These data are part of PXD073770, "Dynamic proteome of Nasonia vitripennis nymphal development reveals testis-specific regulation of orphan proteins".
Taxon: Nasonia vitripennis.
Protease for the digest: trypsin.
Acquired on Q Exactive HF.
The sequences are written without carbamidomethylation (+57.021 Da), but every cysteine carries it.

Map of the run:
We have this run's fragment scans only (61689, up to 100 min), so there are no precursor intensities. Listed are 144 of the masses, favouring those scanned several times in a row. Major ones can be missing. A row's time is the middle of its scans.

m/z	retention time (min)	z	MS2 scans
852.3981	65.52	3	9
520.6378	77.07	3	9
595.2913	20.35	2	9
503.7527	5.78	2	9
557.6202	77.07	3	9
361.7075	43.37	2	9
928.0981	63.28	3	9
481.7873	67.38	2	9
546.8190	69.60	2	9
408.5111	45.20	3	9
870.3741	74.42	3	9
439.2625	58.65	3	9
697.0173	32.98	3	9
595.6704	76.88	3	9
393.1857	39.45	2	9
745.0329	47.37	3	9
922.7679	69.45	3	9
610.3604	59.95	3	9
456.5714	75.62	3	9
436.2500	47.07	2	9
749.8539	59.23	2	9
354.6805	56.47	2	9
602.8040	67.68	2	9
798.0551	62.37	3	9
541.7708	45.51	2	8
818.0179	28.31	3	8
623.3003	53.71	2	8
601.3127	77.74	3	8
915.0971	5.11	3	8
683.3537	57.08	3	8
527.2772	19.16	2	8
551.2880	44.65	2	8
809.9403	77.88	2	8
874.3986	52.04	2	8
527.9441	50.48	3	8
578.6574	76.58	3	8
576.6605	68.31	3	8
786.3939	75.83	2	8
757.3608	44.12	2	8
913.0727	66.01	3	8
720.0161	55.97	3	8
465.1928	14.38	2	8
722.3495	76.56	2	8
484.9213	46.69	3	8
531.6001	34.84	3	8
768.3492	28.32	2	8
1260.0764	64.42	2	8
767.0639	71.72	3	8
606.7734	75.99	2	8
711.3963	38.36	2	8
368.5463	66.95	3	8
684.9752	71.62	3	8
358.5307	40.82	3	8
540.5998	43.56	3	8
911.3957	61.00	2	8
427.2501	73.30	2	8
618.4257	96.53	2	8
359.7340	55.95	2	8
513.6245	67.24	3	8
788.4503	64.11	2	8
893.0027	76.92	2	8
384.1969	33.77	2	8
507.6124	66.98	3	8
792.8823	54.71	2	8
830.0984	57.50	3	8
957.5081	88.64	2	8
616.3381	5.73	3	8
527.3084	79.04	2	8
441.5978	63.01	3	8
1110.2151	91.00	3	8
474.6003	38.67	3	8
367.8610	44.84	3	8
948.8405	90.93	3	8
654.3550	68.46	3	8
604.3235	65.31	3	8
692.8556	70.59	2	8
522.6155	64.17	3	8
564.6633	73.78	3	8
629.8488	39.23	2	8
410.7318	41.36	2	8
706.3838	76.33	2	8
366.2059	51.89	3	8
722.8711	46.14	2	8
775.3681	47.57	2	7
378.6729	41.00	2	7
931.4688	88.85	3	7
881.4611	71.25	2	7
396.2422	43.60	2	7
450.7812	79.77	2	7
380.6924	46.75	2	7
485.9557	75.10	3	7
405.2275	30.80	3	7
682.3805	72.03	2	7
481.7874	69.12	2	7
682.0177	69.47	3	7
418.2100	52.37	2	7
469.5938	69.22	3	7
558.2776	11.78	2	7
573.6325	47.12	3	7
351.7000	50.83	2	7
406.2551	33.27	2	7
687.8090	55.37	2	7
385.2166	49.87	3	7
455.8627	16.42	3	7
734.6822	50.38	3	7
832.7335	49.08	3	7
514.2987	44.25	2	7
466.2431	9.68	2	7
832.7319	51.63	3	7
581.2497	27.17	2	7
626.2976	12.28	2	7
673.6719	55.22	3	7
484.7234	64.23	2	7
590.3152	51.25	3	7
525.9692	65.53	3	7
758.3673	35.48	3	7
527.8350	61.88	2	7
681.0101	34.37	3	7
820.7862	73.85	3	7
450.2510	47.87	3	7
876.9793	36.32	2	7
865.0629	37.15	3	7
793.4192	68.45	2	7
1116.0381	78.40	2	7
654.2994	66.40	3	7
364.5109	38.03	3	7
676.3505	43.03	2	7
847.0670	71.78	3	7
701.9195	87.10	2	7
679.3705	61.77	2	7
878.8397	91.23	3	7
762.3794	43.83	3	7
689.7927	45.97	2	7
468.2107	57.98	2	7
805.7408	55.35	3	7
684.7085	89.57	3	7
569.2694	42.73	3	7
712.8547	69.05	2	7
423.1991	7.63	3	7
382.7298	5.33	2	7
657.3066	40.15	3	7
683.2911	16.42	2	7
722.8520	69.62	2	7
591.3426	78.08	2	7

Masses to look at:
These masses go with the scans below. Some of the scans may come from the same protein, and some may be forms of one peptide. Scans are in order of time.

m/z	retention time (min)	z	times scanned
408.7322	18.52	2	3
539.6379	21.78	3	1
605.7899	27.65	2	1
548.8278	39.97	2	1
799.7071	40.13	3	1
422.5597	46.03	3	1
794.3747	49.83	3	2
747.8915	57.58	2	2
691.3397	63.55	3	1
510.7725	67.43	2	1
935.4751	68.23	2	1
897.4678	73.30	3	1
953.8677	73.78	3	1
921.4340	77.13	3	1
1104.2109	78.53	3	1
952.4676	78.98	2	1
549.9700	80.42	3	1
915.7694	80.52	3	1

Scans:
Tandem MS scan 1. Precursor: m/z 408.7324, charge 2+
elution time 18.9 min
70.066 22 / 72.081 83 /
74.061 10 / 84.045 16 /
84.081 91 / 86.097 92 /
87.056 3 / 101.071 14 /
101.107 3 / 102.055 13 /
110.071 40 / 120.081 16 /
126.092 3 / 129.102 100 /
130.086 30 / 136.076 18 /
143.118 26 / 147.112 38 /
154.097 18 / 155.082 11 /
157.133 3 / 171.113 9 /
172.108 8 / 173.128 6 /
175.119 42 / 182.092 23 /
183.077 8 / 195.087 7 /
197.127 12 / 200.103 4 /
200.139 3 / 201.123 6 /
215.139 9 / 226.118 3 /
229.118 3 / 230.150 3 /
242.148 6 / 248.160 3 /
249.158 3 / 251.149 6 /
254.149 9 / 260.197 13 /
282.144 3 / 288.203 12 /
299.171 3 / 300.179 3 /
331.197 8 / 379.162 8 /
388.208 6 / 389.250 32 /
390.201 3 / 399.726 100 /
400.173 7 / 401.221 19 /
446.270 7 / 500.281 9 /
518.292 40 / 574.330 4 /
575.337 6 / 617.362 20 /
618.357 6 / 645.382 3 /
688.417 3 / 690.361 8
Plausible peptides: {"QAVETIR": "very high"}
Peak identities: 72.081 is immonium V, 74.061 is immonium T, 84.045 is immonium E-H2O, 86.097 is immonium L/I, 101.071 is a1, 102.055 is immonium E, 143.118 is int. AV-CO, 171.113 is int. AV, 172.108 is a2, 175.119 is y1, 182.092 is b2-H2O, 183.077 is b2-NH3, 197.127 is int. TI-H2O, 200.103 is b2, 201.123 is int. VE-CO, 215.139 is int. TI, 229.118 is int. VE, 282.144 is b3-NH3, 288.203 is y2, 299.171 is b3, 300.179 is y5-H2O^2, 389.250 is y3, 399.726 is p-H2O^2, 500.281 is y4-H2O, 518.292 is y4, 617.362 is y5

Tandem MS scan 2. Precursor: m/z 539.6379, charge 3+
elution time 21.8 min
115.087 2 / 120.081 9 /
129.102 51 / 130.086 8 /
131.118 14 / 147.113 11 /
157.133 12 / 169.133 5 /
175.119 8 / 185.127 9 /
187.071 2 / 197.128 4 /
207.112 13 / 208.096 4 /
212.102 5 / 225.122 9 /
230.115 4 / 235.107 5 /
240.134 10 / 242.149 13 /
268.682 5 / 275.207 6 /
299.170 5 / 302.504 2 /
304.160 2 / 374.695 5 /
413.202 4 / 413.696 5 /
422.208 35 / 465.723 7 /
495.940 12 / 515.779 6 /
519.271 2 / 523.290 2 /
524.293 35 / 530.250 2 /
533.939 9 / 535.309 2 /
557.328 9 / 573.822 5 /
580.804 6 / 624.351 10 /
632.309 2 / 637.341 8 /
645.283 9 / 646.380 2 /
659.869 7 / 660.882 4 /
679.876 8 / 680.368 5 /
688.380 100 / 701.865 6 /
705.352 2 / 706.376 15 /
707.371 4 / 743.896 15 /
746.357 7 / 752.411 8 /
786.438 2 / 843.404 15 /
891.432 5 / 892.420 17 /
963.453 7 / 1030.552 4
Plausible peptides: {"IQGATVPISHARPNR": "very high"}
Peak identities: 175.119 is y1, 212.102 is int. GAT-H2O, 225.122 is b2-NH3, 230.115 is int. GAT, 242.149 is b2, 299.170 is b3, 515.779 is y9-NH3^2, 524.293 is y9^2, 573.822 is y10^2, 624.351 is y11^2, 659.869 is y12^2, 688.380 is y13^2, 743.896 is y14-NH3^2, 752.411 is y14^2, 1030.552 is y9-NH3

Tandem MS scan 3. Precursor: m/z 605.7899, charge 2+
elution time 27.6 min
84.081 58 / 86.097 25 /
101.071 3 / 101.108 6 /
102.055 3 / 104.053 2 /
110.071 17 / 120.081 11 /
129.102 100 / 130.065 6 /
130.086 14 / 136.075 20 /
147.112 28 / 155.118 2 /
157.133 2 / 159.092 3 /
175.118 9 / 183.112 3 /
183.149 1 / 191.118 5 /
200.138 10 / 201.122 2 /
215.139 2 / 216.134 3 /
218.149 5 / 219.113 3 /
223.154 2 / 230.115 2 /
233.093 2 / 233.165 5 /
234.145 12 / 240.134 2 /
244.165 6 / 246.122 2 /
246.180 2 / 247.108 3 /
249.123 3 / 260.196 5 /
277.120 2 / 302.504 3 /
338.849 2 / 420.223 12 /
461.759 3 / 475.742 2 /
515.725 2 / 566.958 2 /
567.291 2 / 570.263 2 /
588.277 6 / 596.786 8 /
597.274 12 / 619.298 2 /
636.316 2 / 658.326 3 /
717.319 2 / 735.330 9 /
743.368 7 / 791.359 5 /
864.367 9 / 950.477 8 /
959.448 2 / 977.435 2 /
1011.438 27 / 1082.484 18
Plausible peptides: {"KAFEEGEWSK": "very high"}
Peak identities: 84.081 is immonium K-NH3, 101.108 is a1, 102.055 is immonium E, 120.081 is immonium F, 129.102 is y1-H2O, 130.086 is y1-NH3, 147.112 is y1, 159.092 is immonium W, 183.112 is b2-NH3, 200.138 is b2, 216.134 is y2-H2O, 234.145 is y2, 420.223 is y3, 596.786 is p-H2O^2, 597.274 is p-NH3^2, 717.319 is y6-H2O, 735.330 is y6, 791.359 is b7, 864.367 is y7, 977.435 is b8, 1011.438 is y8, 1082.484 is y9

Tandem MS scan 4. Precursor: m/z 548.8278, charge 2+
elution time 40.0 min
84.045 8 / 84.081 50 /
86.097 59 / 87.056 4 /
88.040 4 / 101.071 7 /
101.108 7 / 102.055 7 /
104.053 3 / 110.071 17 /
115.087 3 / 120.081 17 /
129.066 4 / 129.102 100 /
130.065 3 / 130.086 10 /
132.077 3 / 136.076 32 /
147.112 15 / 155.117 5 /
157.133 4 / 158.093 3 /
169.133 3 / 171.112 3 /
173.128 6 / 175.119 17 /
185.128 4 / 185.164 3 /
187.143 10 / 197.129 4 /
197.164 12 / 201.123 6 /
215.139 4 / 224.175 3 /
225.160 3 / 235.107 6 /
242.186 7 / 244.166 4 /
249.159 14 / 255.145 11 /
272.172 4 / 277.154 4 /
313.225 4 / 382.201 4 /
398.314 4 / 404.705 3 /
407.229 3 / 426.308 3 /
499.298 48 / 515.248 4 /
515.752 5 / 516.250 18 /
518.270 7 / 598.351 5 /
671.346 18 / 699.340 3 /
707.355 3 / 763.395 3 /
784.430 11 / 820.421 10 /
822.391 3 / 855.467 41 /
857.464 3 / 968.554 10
Plausible peptides: {"KIAIGDPLNR": "very high"}
Peak identities: 84.081 is immonium K-NH3, 86.097 is immonium L/I, 87.056 is immonium N, 88.040 is immonium D, 101.108 is a1, 158.093 is y1-NH3, 175.119 is y1, 224.175 is b2-H2O, 225.160 is b2-NH3, 242.186 is b2, 313.225 is b3, 398.314 is a4, 426.308 is b4, 499.298 is y4, 598.351 is b6, 671.346 is y6, 784.430 is y7, 855.467 is y8, 968.554 is y9

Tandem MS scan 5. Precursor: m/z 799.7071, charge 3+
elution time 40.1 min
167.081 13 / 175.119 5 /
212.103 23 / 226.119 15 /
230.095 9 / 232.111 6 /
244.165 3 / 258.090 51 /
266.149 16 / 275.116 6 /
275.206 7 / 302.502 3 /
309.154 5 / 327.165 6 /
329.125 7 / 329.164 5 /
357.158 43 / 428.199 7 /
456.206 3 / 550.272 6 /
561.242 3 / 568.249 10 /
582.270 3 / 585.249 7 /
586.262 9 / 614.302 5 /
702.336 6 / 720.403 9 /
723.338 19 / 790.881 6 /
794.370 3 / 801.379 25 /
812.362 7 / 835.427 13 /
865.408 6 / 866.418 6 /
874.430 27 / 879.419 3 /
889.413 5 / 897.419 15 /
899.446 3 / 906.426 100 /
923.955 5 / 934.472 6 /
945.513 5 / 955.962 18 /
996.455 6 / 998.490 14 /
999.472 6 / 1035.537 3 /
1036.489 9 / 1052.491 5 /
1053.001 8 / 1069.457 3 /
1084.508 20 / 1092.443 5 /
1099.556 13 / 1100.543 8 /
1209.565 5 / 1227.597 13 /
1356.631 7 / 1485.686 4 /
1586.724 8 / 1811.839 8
Plausible peptides: {"GTAPCVPQTEEGATYDAM[Oxidation]LNKK": "very high"}
Peak identities: 212.103 is b3-H2O, 226.119 is int. PQ, 230.095 is int. PC-CO, 258.090 is int. PC, 275.206 is y2, 309.154 is b4-H2O, 327.165 is b4, 329.125 is int. APC, 357.158 is int. PCV, 456.206 is int. PQTE, 550.272 is y9^2, 568.249 is b6-H2O, 582.270 is int. PCVPQ, 585.249 is int. PQTEE, 586.262 is b6, 614.302 is y11^2, 720.403 is y6, 723.338 is y19^3, 835.427 is y7, 897.419 is y16-H2O^2, 906.426 is y16^2, 923.955 is y17-CH4SO^2, 955.962 is y17^2, 998.490 is y8, 1035.537 is y9-CH4SO, 1084.508 is y19^2, 1227.597 is y11, 1356.631 is y12, 1485.686 is y13, 1586.724 is y14, 1811.839 is y16

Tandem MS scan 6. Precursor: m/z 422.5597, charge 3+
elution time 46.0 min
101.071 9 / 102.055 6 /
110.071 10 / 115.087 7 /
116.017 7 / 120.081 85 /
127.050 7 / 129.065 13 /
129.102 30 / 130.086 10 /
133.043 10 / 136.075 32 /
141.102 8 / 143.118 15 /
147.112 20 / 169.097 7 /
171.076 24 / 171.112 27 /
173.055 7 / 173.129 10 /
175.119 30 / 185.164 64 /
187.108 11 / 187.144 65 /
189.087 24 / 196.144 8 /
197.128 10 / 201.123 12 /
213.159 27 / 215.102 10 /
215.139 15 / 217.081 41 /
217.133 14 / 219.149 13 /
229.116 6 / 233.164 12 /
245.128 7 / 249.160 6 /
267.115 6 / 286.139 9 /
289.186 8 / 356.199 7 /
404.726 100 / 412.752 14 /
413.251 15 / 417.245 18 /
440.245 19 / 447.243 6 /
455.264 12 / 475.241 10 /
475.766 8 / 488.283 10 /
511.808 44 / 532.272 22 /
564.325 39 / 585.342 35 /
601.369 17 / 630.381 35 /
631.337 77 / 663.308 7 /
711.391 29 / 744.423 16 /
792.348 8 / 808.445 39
Plausible peptides: {"TDVAAPFGGFKR": "very high"}
Peak identities: 120.081 is immonium F, 175.119 is y1, 189.087 is a2, 217.081 is b2, 217.133 is y3-NH3^2, 286.139 is int. DVA, 356.199 is y6^2, 404.726 is y7^2, 440.245 is y8^2, 475.766 is y9^2, 564.325 is y5, 711.391 is y6, 808.445 is y7

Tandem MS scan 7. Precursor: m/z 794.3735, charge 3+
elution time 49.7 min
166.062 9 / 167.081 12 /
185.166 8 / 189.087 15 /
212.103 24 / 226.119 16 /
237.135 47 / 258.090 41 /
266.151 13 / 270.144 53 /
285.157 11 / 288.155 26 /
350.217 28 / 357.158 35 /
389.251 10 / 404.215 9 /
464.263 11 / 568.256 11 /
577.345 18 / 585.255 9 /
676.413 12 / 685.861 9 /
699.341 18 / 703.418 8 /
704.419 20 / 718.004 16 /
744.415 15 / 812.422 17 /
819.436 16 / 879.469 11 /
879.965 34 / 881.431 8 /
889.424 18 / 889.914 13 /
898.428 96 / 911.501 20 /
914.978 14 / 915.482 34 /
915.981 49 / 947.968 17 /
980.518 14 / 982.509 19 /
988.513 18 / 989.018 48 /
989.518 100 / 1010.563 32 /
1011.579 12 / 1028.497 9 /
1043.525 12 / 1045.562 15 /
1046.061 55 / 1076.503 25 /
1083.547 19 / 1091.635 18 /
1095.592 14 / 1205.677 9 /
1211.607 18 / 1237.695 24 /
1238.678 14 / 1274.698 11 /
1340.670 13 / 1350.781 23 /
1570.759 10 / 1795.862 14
Against scan 5, the neutral mass is about 16.00 Da lighter. Moved by the same mass: scan 5's y6 to 704.419, y7 to 819.436, y8 to 982.509, y11 to 1211.607, y16 to 1795.862.
Plausible peptides: {"GTAPCVPQTEEGATYDAMLNKK": "very high"}
Peak identities: 212.103 is b3-H2O, 270.144 is int. TAP, 357.158 is int. PCV, 389.251 is y3, 568.256 is b6-H2O, 585.255 is int. PQTEE, 704.419 is y6, 718.004 is y19^3, 819.436 is y7, 889.424 is y16-H2O^2, 889.914 is y16-NH3^2, 898.428 is y16^2, 947.968 is y17^2, 982.509 is y8, 1076.503 is y19^2, 1083.547 is y9, 1211.607 is y11, 1340.670 is y12, 1570.759 is y14, 1795.862 is y16

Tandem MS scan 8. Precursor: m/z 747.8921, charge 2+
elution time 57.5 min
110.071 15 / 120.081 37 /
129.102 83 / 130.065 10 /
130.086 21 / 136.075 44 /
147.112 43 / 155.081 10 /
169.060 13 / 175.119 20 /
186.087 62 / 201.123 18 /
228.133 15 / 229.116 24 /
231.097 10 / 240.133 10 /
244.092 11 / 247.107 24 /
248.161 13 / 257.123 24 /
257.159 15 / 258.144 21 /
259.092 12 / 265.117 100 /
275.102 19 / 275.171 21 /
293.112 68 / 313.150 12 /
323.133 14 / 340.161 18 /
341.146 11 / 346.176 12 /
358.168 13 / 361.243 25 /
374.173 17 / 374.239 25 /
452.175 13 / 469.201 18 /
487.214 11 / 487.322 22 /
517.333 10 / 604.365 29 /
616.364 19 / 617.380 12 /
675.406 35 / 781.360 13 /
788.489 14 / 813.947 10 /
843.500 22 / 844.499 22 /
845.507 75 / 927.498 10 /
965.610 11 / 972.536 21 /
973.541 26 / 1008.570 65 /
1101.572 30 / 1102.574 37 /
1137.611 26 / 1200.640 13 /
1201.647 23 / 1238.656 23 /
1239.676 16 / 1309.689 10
Plausible peptides: {"ANATEYGLASGVLTK": "very high"}
Peak identities: 129.102 is y1-H2O, 130.086 is y1-NH3, 136.075 is immonium Y, 147.112 is y1, 169.060 is b2-NH3, 186.087 is b2, 248.161 is y2, 257.123 is b3, 340.161 is b4-H2O, 341.146 is b4-NH3, 358.168 is b4, 361.243 is y3, 469.201 is b5-H2O, 487.214 is b5, 517.333 is y5, 604.365 is y6, 675.406 is y7, 788.489 is y8, 845.507 is y9, 1008.570 is y10, 1137.611 is y11, 1238.656 is y12, 1309.689 is y13

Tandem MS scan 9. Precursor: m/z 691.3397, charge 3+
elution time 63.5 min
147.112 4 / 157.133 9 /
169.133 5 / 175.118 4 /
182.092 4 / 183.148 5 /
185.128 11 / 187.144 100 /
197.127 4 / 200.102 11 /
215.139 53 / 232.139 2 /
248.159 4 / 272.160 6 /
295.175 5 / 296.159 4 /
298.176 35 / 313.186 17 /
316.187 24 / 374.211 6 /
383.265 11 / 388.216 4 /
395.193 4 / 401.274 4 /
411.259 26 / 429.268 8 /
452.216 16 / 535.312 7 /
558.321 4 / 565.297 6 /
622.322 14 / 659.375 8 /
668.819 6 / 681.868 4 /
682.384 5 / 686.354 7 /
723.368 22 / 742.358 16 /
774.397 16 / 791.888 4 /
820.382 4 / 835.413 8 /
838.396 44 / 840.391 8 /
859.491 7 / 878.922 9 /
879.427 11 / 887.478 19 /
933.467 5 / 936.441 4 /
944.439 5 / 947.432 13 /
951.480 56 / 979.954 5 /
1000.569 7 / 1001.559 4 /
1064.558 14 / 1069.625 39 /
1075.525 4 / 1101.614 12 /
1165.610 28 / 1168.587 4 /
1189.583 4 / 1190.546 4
Plausible peptides: {"LAMSSVFFNKGENCIAAGR": "high"}
Peak identities: 157.133 is a2, 175.118 is y1, 185.128 is b2, 232.139 is y2, 374.211 is y4, 668.819 is y12^2, 742.358 is y13^2, 791.888 is y14^2, 835.413 is y15^2, 878.922 is y16^2, 879.427 is y16^2 isotope, 944.439 is y17^2, 947.432 is y9, 979.954 is y18^2, 1075.525 is y10, 1189.583 is y11
Further peaks fit a co-eluting peptide: TLTIIDTGIGM[Oxidation]TK/2 at m/z 690.38, with 147.112 is y1, 215.139 is b2, 248.159 is y2, 316.187 is b3, 395.193 is y3, 429.268 is b4, 452.216 is y4, 565.297 is y5, 622.322 is y6, 723.368 is y7, 838.396 is y8, 951.480 is y9, 1064.558 is y10, 1165.610 is y11

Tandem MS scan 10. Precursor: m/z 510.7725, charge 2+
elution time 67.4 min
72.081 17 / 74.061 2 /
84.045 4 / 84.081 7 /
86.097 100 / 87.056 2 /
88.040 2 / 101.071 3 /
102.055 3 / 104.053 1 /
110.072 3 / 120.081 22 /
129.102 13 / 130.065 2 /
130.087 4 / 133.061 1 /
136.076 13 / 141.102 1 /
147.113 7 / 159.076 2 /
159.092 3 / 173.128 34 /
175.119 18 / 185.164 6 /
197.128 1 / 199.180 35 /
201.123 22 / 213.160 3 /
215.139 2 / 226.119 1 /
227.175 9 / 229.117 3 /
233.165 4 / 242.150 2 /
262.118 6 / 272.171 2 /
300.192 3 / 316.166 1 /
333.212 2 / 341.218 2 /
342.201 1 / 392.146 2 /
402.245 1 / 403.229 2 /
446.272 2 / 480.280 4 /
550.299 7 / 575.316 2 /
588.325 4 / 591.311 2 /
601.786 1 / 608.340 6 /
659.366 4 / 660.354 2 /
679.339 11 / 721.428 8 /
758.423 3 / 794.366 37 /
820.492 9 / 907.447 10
Plausible peptides: {"ILDEFLDR": "very high"}
Peak identities: 84.045 is immonium E-H2O, 86.097 is immonium L/I, 88.040 is immonium D, 102.055 is immonium E, 120.081 is immonium F, 175.119 is y1, 199.180 is a2, 227.175 is b2, 229.117 is int. LD, 342.201 is b3, 392.146 is int. DEF, 403.229 is y3, 550.299 is y4, 679.339 is y5, 794.366 is y6, 907.447 is y7
Further peaks fit a co-eluting peptide: SLVIQFSVK/2 at m/z 510.81, with 147.113 is y1, 201.123 is b2, 300.192 is b3, 333.212 is y3, 480.280 is y4, 608.340 is y5, 721.428 is y6, 820.492 is y7

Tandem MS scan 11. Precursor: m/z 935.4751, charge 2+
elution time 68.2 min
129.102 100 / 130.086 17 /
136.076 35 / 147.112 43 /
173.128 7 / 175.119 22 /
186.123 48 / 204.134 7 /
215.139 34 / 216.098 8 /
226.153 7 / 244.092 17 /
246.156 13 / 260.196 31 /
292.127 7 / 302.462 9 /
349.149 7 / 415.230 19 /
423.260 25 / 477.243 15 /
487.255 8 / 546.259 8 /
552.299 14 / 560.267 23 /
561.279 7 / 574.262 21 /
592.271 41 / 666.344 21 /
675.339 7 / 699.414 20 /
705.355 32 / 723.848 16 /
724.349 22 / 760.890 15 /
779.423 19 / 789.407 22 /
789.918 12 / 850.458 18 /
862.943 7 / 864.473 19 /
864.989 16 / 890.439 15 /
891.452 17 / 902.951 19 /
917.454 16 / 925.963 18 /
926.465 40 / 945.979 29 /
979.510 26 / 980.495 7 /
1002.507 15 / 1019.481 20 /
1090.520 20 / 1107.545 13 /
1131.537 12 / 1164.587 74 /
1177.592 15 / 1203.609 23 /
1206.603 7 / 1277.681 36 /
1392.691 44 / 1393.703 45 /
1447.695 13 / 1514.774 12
Plausible peptides: {"SGFGKDLGQEALNEYLK selected as M+1": "very high"}
Peak identities: 129.102 is y1-H2O, 130.086 is y1-NH3, 136.076 is immonium Y, 147.112 is y1, 186.123 is int. GK, 216.098 is int. NE-CO, 244.092 is int. NE, 260.196 is y2, 292.127 is b3, 349.149 is b4, 423.260 is y3, 477.243 is b5, 552.299 is y4, 574.262 is b6-H2O, 592.271 is b6, 666.344 is y5, 705.355 is b7, 723.848 is b14^2, 724.349 is b14^2 isotope, 760.890 is y13^2, 779.423 is y6, 789.407 is y14^2, 850.458 is y7, 862.943 is y15^2, 890.439 is b9, 891.452 is y16^2, 925.963 is p-H2O^2, 926.465 is p-NH3^2, 979.510 is y8, 1019.481 is b10, 1090.520 is b11, 1164.587 is y10, 1203.609 is b12, 1277.681 is y11, 1392.691 is y12, 1393.703 is y12 isotope

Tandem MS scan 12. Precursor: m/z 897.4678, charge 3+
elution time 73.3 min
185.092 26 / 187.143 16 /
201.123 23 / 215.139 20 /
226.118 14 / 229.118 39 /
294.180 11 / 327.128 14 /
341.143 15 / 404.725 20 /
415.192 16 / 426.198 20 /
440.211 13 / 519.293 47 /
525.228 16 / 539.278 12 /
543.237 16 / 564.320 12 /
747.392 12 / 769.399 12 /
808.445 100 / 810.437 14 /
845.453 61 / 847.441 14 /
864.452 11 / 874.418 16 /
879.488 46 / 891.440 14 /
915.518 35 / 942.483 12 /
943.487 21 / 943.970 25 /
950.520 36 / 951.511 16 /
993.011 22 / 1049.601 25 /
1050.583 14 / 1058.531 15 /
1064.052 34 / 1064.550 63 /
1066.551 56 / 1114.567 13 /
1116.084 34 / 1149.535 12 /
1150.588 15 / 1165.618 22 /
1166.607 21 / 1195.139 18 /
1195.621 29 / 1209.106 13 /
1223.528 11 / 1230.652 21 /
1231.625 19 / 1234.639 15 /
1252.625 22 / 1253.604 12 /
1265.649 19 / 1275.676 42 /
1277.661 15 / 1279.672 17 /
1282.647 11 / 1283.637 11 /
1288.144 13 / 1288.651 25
Plausible peptides: {"IDAGTVFVNTYNKTDVAAPFGGFKR selected as M+2": "very high"}
Peak identities: 201.123 is a2, 229.118 is b2, 404.725 is y7^2, 440.211 is b5-H2O, 539.278 is b6-H2O, 564.320 is y5, 808.445 is y7, 879.488 is y8, 943.487 is y17^2, 950.520 is y9, 993.011 is y18^2, 1049.601 is y10, 1066.551 is y19^2, 1116.084 is y20^2, 1166.607 is y21^2, 1195.139 is y22^2, 1230.652 is y23^2, 1265.649 is y12, 1288.144 is y24^2, 1288.651 is y24^2 isotope

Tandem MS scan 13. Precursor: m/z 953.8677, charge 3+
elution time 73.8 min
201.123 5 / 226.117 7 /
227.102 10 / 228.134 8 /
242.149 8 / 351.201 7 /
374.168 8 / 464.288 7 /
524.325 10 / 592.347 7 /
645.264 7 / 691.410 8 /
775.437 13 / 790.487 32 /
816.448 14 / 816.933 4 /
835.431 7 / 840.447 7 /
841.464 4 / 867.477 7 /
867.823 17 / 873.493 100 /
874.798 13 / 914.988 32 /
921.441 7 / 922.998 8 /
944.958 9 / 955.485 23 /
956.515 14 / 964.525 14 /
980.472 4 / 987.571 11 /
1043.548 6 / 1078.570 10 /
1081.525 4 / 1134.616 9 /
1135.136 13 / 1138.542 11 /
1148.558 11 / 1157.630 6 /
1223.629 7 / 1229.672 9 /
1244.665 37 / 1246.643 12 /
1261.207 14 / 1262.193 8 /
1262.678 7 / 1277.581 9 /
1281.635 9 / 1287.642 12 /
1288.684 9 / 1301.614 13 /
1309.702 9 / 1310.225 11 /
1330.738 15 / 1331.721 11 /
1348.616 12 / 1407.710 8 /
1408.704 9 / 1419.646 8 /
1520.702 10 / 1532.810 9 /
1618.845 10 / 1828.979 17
Plausible peptides: {"AGIPPGVINIVPGSGSITGNAIVNHHLVR": "high"}
Peak identities: 242.149 is b3, 351.201 is int. PPGV, 464.288 is int. PPGVI, 524.325 is y4, 592.347 is b7, 775.437 is y6, 914.988 is y18^2, 964.525 is y19^2, 987.571 is y8, 1134.616 is y22^2, 1229.672 is y11, 1261.207 is y25^2, 1330.738 is y12, 1828.979 is y18

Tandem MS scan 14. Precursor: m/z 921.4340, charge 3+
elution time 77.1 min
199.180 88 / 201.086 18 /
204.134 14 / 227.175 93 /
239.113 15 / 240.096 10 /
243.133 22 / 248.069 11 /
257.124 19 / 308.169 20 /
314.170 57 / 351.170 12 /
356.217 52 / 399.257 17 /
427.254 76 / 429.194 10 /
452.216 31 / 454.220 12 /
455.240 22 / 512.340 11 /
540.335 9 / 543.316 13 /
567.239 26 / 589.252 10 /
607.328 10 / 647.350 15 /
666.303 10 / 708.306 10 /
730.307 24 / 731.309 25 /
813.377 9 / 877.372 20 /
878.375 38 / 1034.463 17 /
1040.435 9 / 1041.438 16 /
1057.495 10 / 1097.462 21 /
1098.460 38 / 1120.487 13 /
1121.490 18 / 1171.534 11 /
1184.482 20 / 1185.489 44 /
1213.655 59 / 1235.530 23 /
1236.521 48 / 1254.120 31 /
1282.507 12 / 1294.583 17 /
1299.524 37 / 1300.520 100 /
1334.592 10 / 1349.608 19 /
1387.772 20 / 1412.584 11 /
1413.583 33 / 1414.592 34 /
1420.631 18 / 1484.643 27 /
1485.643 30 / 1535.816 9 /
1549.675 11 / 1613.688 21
Plausible peptides: {"SCPVKPNDTLDSLYNGFM[Oxidation]YPEGIK selected as M+1": "low"}
Peak identities: 248.069 is b2, 543.316 is y5, 1057.495 is y9, 1171.534 is y10, 1334.592 is y11

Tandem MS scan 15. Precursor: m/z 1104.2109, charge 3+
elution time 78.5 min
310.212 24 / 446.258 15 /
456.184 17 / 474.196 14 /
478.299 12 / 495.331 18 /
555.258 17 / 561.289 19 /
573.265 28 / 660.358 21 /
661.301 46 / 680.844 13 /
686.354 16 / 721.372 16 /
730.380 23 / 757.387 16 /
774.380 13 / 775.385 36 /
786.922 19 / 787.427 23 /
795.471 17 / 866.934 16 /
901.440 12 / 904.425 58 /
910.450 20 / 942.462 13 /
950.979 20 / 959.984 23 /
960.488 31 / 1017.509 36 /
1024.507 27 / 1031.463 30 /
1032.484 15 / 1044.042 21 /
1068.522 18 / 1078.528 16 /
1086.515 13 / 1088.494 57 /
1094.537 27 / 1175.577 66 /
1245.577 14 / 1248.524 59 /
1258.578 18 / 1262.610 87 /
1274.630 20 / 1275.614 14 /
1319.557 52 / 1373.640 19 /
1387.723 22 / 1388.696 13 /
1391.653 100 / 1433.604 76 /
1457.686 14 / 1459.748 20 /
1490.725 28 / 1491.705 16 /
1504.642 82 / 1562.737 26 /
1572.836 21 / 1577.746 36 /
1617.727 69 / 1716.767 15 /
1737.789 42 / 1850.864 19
Plausible peptides: {"GKPIVSVNPHDESVICSVESASIEDVDEAVK selected as M+1": "very high"}
Peak identities: 310.212 is int. PIV, 446.258 is y4, 478.299 is b5-NH3, 495.331 is b5, 561.289 is y5, 660.358 is y6, 680.844 is b13^2, 721.372 is b14-H2O^2, 730.380 is b14^2, 775.385 is y7, 786.922 is b15^2, 787.427 is b15^2 isotope, 795.471 is b8, 866.934 is b16^2, 901.440 is b17-H2O^2, 904.425 is y8, 910.450 is b17^2, 950.979 is b18-H2O^2, 959.984 is b18^2, 960.488 is b18^2 isotope, 1017.509 is y9, 1024.507 is b19^2, 1086.515 is y10-H2O, 1094.537 is b21-H2O^2, 1175.577 is y11, 1245.577 is y12-NH3, 1262.610 is y12, 1373.640 is y13-H2O, 1391.653 is y13, 1457.686 is y27^2, 1459.748 is b14, 1490.725 is y14, 1562.737 is y29^2, 1572.836 is b15, 1577.746 is y15, 1737.789 is y16, 1850.864 is y17

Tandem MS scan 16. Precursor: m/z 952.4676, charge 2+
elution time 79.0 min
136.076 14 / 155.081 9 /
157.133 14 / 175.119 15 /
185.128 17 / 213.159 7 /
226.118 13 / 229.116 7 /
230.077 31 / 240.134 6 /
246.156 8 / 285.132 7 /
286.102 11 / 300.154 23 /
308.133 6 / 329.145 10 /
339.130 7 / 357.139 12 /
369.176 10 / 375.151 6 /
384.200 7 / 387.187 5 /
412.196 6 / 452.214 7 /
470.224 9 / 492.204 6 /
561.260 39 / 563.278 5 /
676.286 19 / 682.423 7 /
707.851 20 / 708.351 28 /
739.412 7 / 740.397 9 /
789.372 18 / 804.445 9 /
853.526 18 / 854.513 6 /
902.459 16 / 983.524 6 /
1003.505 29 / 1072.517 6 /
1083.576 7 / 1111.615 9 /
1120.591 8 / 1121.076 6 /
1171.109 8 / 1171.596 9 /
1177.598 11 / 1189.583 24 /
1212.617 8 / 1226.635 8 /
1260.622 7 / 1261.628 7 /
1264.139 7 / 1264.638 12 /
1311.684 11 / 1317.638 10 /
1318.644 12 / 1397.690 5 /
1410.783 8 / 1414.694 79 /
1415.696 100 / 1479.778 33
Plausible peptides: {"ALDSTPGAWTLIDGEEAR selected as M+2": "very high"}
Peak identities: 155.081 is int. PG, 157.133 is a2, 175.119 is y1, 185.128 is b2, 226.118 is int. PGA, 229.116 is int. LD, 246.156 is y2, 300.154 is b3, 369.176 is b4-H2O, 387.187 is b4, 412.196 is int. PGAW, 470.224 is b5-H2O, 561.260 is y5, 676.286 is y6, 707.851 is y13^2, 708.351 is y13^2 isotope, 789.372 is y7, 902.459 is y8, 1003.505 is y9, 1189.583 is y10, 1226.635 is b12, 1260.622 is y11, 1261.628 is y11 isotope, 1317.638 is y12, 1318.644 is y12 isotope, 1414.694 is y13, 1415.696 is y13 isotope

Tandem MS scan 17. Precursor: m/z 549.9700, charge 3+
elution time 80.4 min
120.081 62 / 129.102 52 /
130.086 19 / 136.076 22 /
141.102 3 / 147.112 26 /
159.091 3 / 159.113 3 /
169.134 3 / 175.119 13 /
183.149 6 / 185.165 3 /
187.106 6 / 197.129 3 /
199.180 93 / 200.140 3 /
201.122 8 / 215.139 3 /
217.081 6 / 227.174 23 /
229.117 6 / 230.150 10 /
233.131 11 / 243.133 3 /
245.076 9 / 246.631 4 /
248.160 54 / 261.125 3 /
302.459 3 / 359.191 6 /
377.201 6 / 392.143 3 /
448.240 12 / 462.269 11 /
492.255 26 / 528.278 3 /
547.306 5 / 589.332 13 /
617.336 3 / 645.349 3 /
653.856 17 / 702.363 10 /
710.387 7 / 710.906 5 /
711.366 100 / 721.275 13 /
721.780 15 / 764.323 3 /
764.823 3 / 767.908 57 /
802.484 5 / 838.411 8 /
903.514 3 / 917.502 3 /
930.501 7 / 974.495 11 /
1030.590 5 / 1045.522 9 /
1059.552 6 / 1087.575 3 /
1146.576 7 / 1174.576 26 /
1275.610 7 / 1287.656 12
Against scan 10, the neutral mass is about 627.36 Da heavier. Shared peaks include that scan's b2. Shifted by that mass: that scan's y1 to 802.484 (y7 here), y3 to 1030.590 (y9 here).
Plausible peptides: {"ILDEFLDRVVAETK": "very high"}
Peak identities: 120.081 is immonium F, 129.102 is y1-H2O, 130.086 is y1-NH3, 147.112 is y1, 199.180 is a2, 201.122 is int. LD-CO, 217.081 is int. DE-CO, 227.174 is b2, 229.117 is int. LD, 230.150 is y2-H2O, 245.076 is int. DE, 248.160 is y2, 359.191 is y3-H2O, 377.201 is y3, 392.143 is int. DEF, 448.240 is y4, 547.306 is y5, 589.332 is y10^2, 653.856 is y11^2, 702.363 is y12-H2O^2, 711.366 is y12^2, 767.908 is y13^2, 802.484 is y7, 917.502 is y8, 1030.590 is y9

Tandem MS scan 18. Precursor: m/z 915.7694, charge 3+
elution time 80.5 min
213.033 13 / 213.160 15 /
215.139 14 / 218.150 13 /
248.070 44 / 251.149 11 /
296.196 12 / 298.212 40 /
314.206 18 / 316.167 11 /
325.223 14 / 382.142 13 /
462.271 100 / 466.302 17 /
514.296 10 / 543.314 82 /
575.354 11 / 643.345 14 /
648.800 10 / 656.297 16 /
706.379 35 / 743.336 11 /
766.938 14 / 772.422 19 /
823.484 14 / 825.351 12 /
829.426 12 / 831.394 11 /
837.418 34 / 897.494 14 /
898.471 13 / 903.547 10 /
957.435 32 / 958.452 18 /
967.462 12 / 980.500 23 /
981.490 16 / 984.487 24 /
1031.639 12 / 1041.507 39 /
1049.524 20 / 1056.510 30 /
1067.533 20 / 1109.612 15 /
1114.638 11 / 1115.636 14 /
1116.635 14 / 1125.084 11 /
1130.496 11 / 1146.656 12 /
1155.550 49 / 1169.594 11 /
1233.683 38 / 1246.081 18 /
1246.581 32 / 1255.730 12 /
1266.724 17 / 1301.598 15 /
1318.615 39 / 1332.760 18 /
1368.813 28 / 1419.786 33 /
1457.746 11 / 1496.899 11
Plausible peptides: {"SCPVKPNDTLDSLYNGFMYPEGIK": "high"}
Peak identities: 248.070 is b2, 325.223 is int. PVK, 543.314 is y5, 648.800 is b12-H2O^2, 706.379 is y6, 837.418 is y7, 967.462 is y8-NH3, 984.487 is y8, 1041.507 is y9, 1155.550 is y10, 1301.598 is y11-NH3, 1318.615 is y11
Further peaks fit a co-eluting peptide: LALLSVSDKTNLLPFAK/2 at m/z 915.54, with 218.150 is y2, 298.212 is b3, 462.271 is y4, 575.354 is y5, 1146.656 is y10, 1233.683 is y11, 1255.730 is b12, 1332.760 is y12, 1368.813 is b13, 1419.786 is y13

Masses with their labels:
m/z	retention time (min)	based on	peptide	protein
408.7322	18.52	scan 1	QAVETIR	10-formyltetrahydrofolate dehydrogenase (A0A7M7G7T3)
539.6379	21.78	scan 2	IQGATVPISHARPNR	10-formyltetrahydrofolate dehydrogenase (A0A7M7G7T3)
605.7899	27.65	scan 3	KAFEEGEWSK	10-formyltetrahydrofolate dehydrogenase (A0A7M7G7T3)
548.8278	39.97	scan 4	KIAIGDPLNR	10-formyltetrahydrofolate dehydrogenase (A0A7M7G7T3)
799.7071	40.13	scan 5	GTAPCVPQTEEGATYDAM[Oxidation]LNKK	10-formyltetrahydrofolate dehydrogenase (A0A7M7G7T3)
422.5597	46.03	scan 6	TDVAAPFGGFKR	10-formyltetrahydrofolate dehydrogenase (A0A7M7G7T3)
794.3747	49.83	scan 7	GTAPCVPQTEEGATYDAMLNKK	10-formyltetrahydrofolate dehydrogenase (A0A7M7G7T3)
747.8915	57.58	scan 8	ANATEYGLASGVLTK	10-formyltetrahydrofolate dehydrogenase (A0A7M7G7T3)
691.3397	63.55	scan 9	LAMSSVFFNKGENCIAAGR	10-formyltetrahydrofolate dehydrogenase (A0A7M7G7T3)
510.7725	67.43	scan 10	ILDEFLDR	10-formyltetrahydrofolate dehydrogenase (A0A7M7G7T3)
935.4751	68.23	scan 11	SGFGKDLGQEALNEYLK selected as M+1	10-formyltetrahydrofolate dehydrogenase (A0A7M7G7T3)
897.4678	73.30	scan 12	IDAGTVFVNTYNKTDVAAPFGGFKR selected as M+2	10-formyltetrahydrofolate dehydrogenase (A0A7M7G7T3)
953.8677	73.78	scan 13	AGIPPGVINIVPGSGSITGNAIVNHHLVR	10-formyltetrahydrofolate dehydrogenase (A0A7M7G7T3)
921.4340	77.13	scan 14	SCPVKPNDTLDSLYNGFM[Oxidation]YPEGIK selected as M+1 (uncertain)	10-formyltetrahydrofolate dehydrogenase (A0A7M7G7T3), if the peptide is right
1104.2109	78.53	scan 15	GKPIVSVNPHDESVICSVESASIEDVDEAVK selected as M+1	10-formyltetrahydrofolate dehydrogenase (A0A7M7G7T3)
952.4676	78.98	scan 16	ALDSTPGAWTLIDGEEAR selected as M+2	10-formyltetrahydrofolate dehydrogenase (A0A7M7G7T3)
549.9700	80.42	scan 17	ILDEFLDRVVAETK	10-formyltetrahydrofolate dehydrogenase (A0A7M7G7T3)
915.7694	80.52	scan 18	SCPVKPNDTLDSLYNGFMYPEGIK	10-formyltetrahydrofolate dehydrogenase (A0A7M7G7T3)

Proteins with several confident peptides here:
- Scans 1, 2, 3, 4, 5, 6, 7, 8, 9, 10, 11, 12, 13, 15, 16, 17 and 18: 16 peptides of 10-formyltetrahydrofolate dehydrogenase (100119020, A0A7M7G7T3). These scans cover residues 154-177, 189-210, 231-248, 326-332, 436-466, 470-479, 540-554, 616-644, 694-712, 719-742, 827-841 and 853-894 of its 902 residues. Scan 14 may belong here too.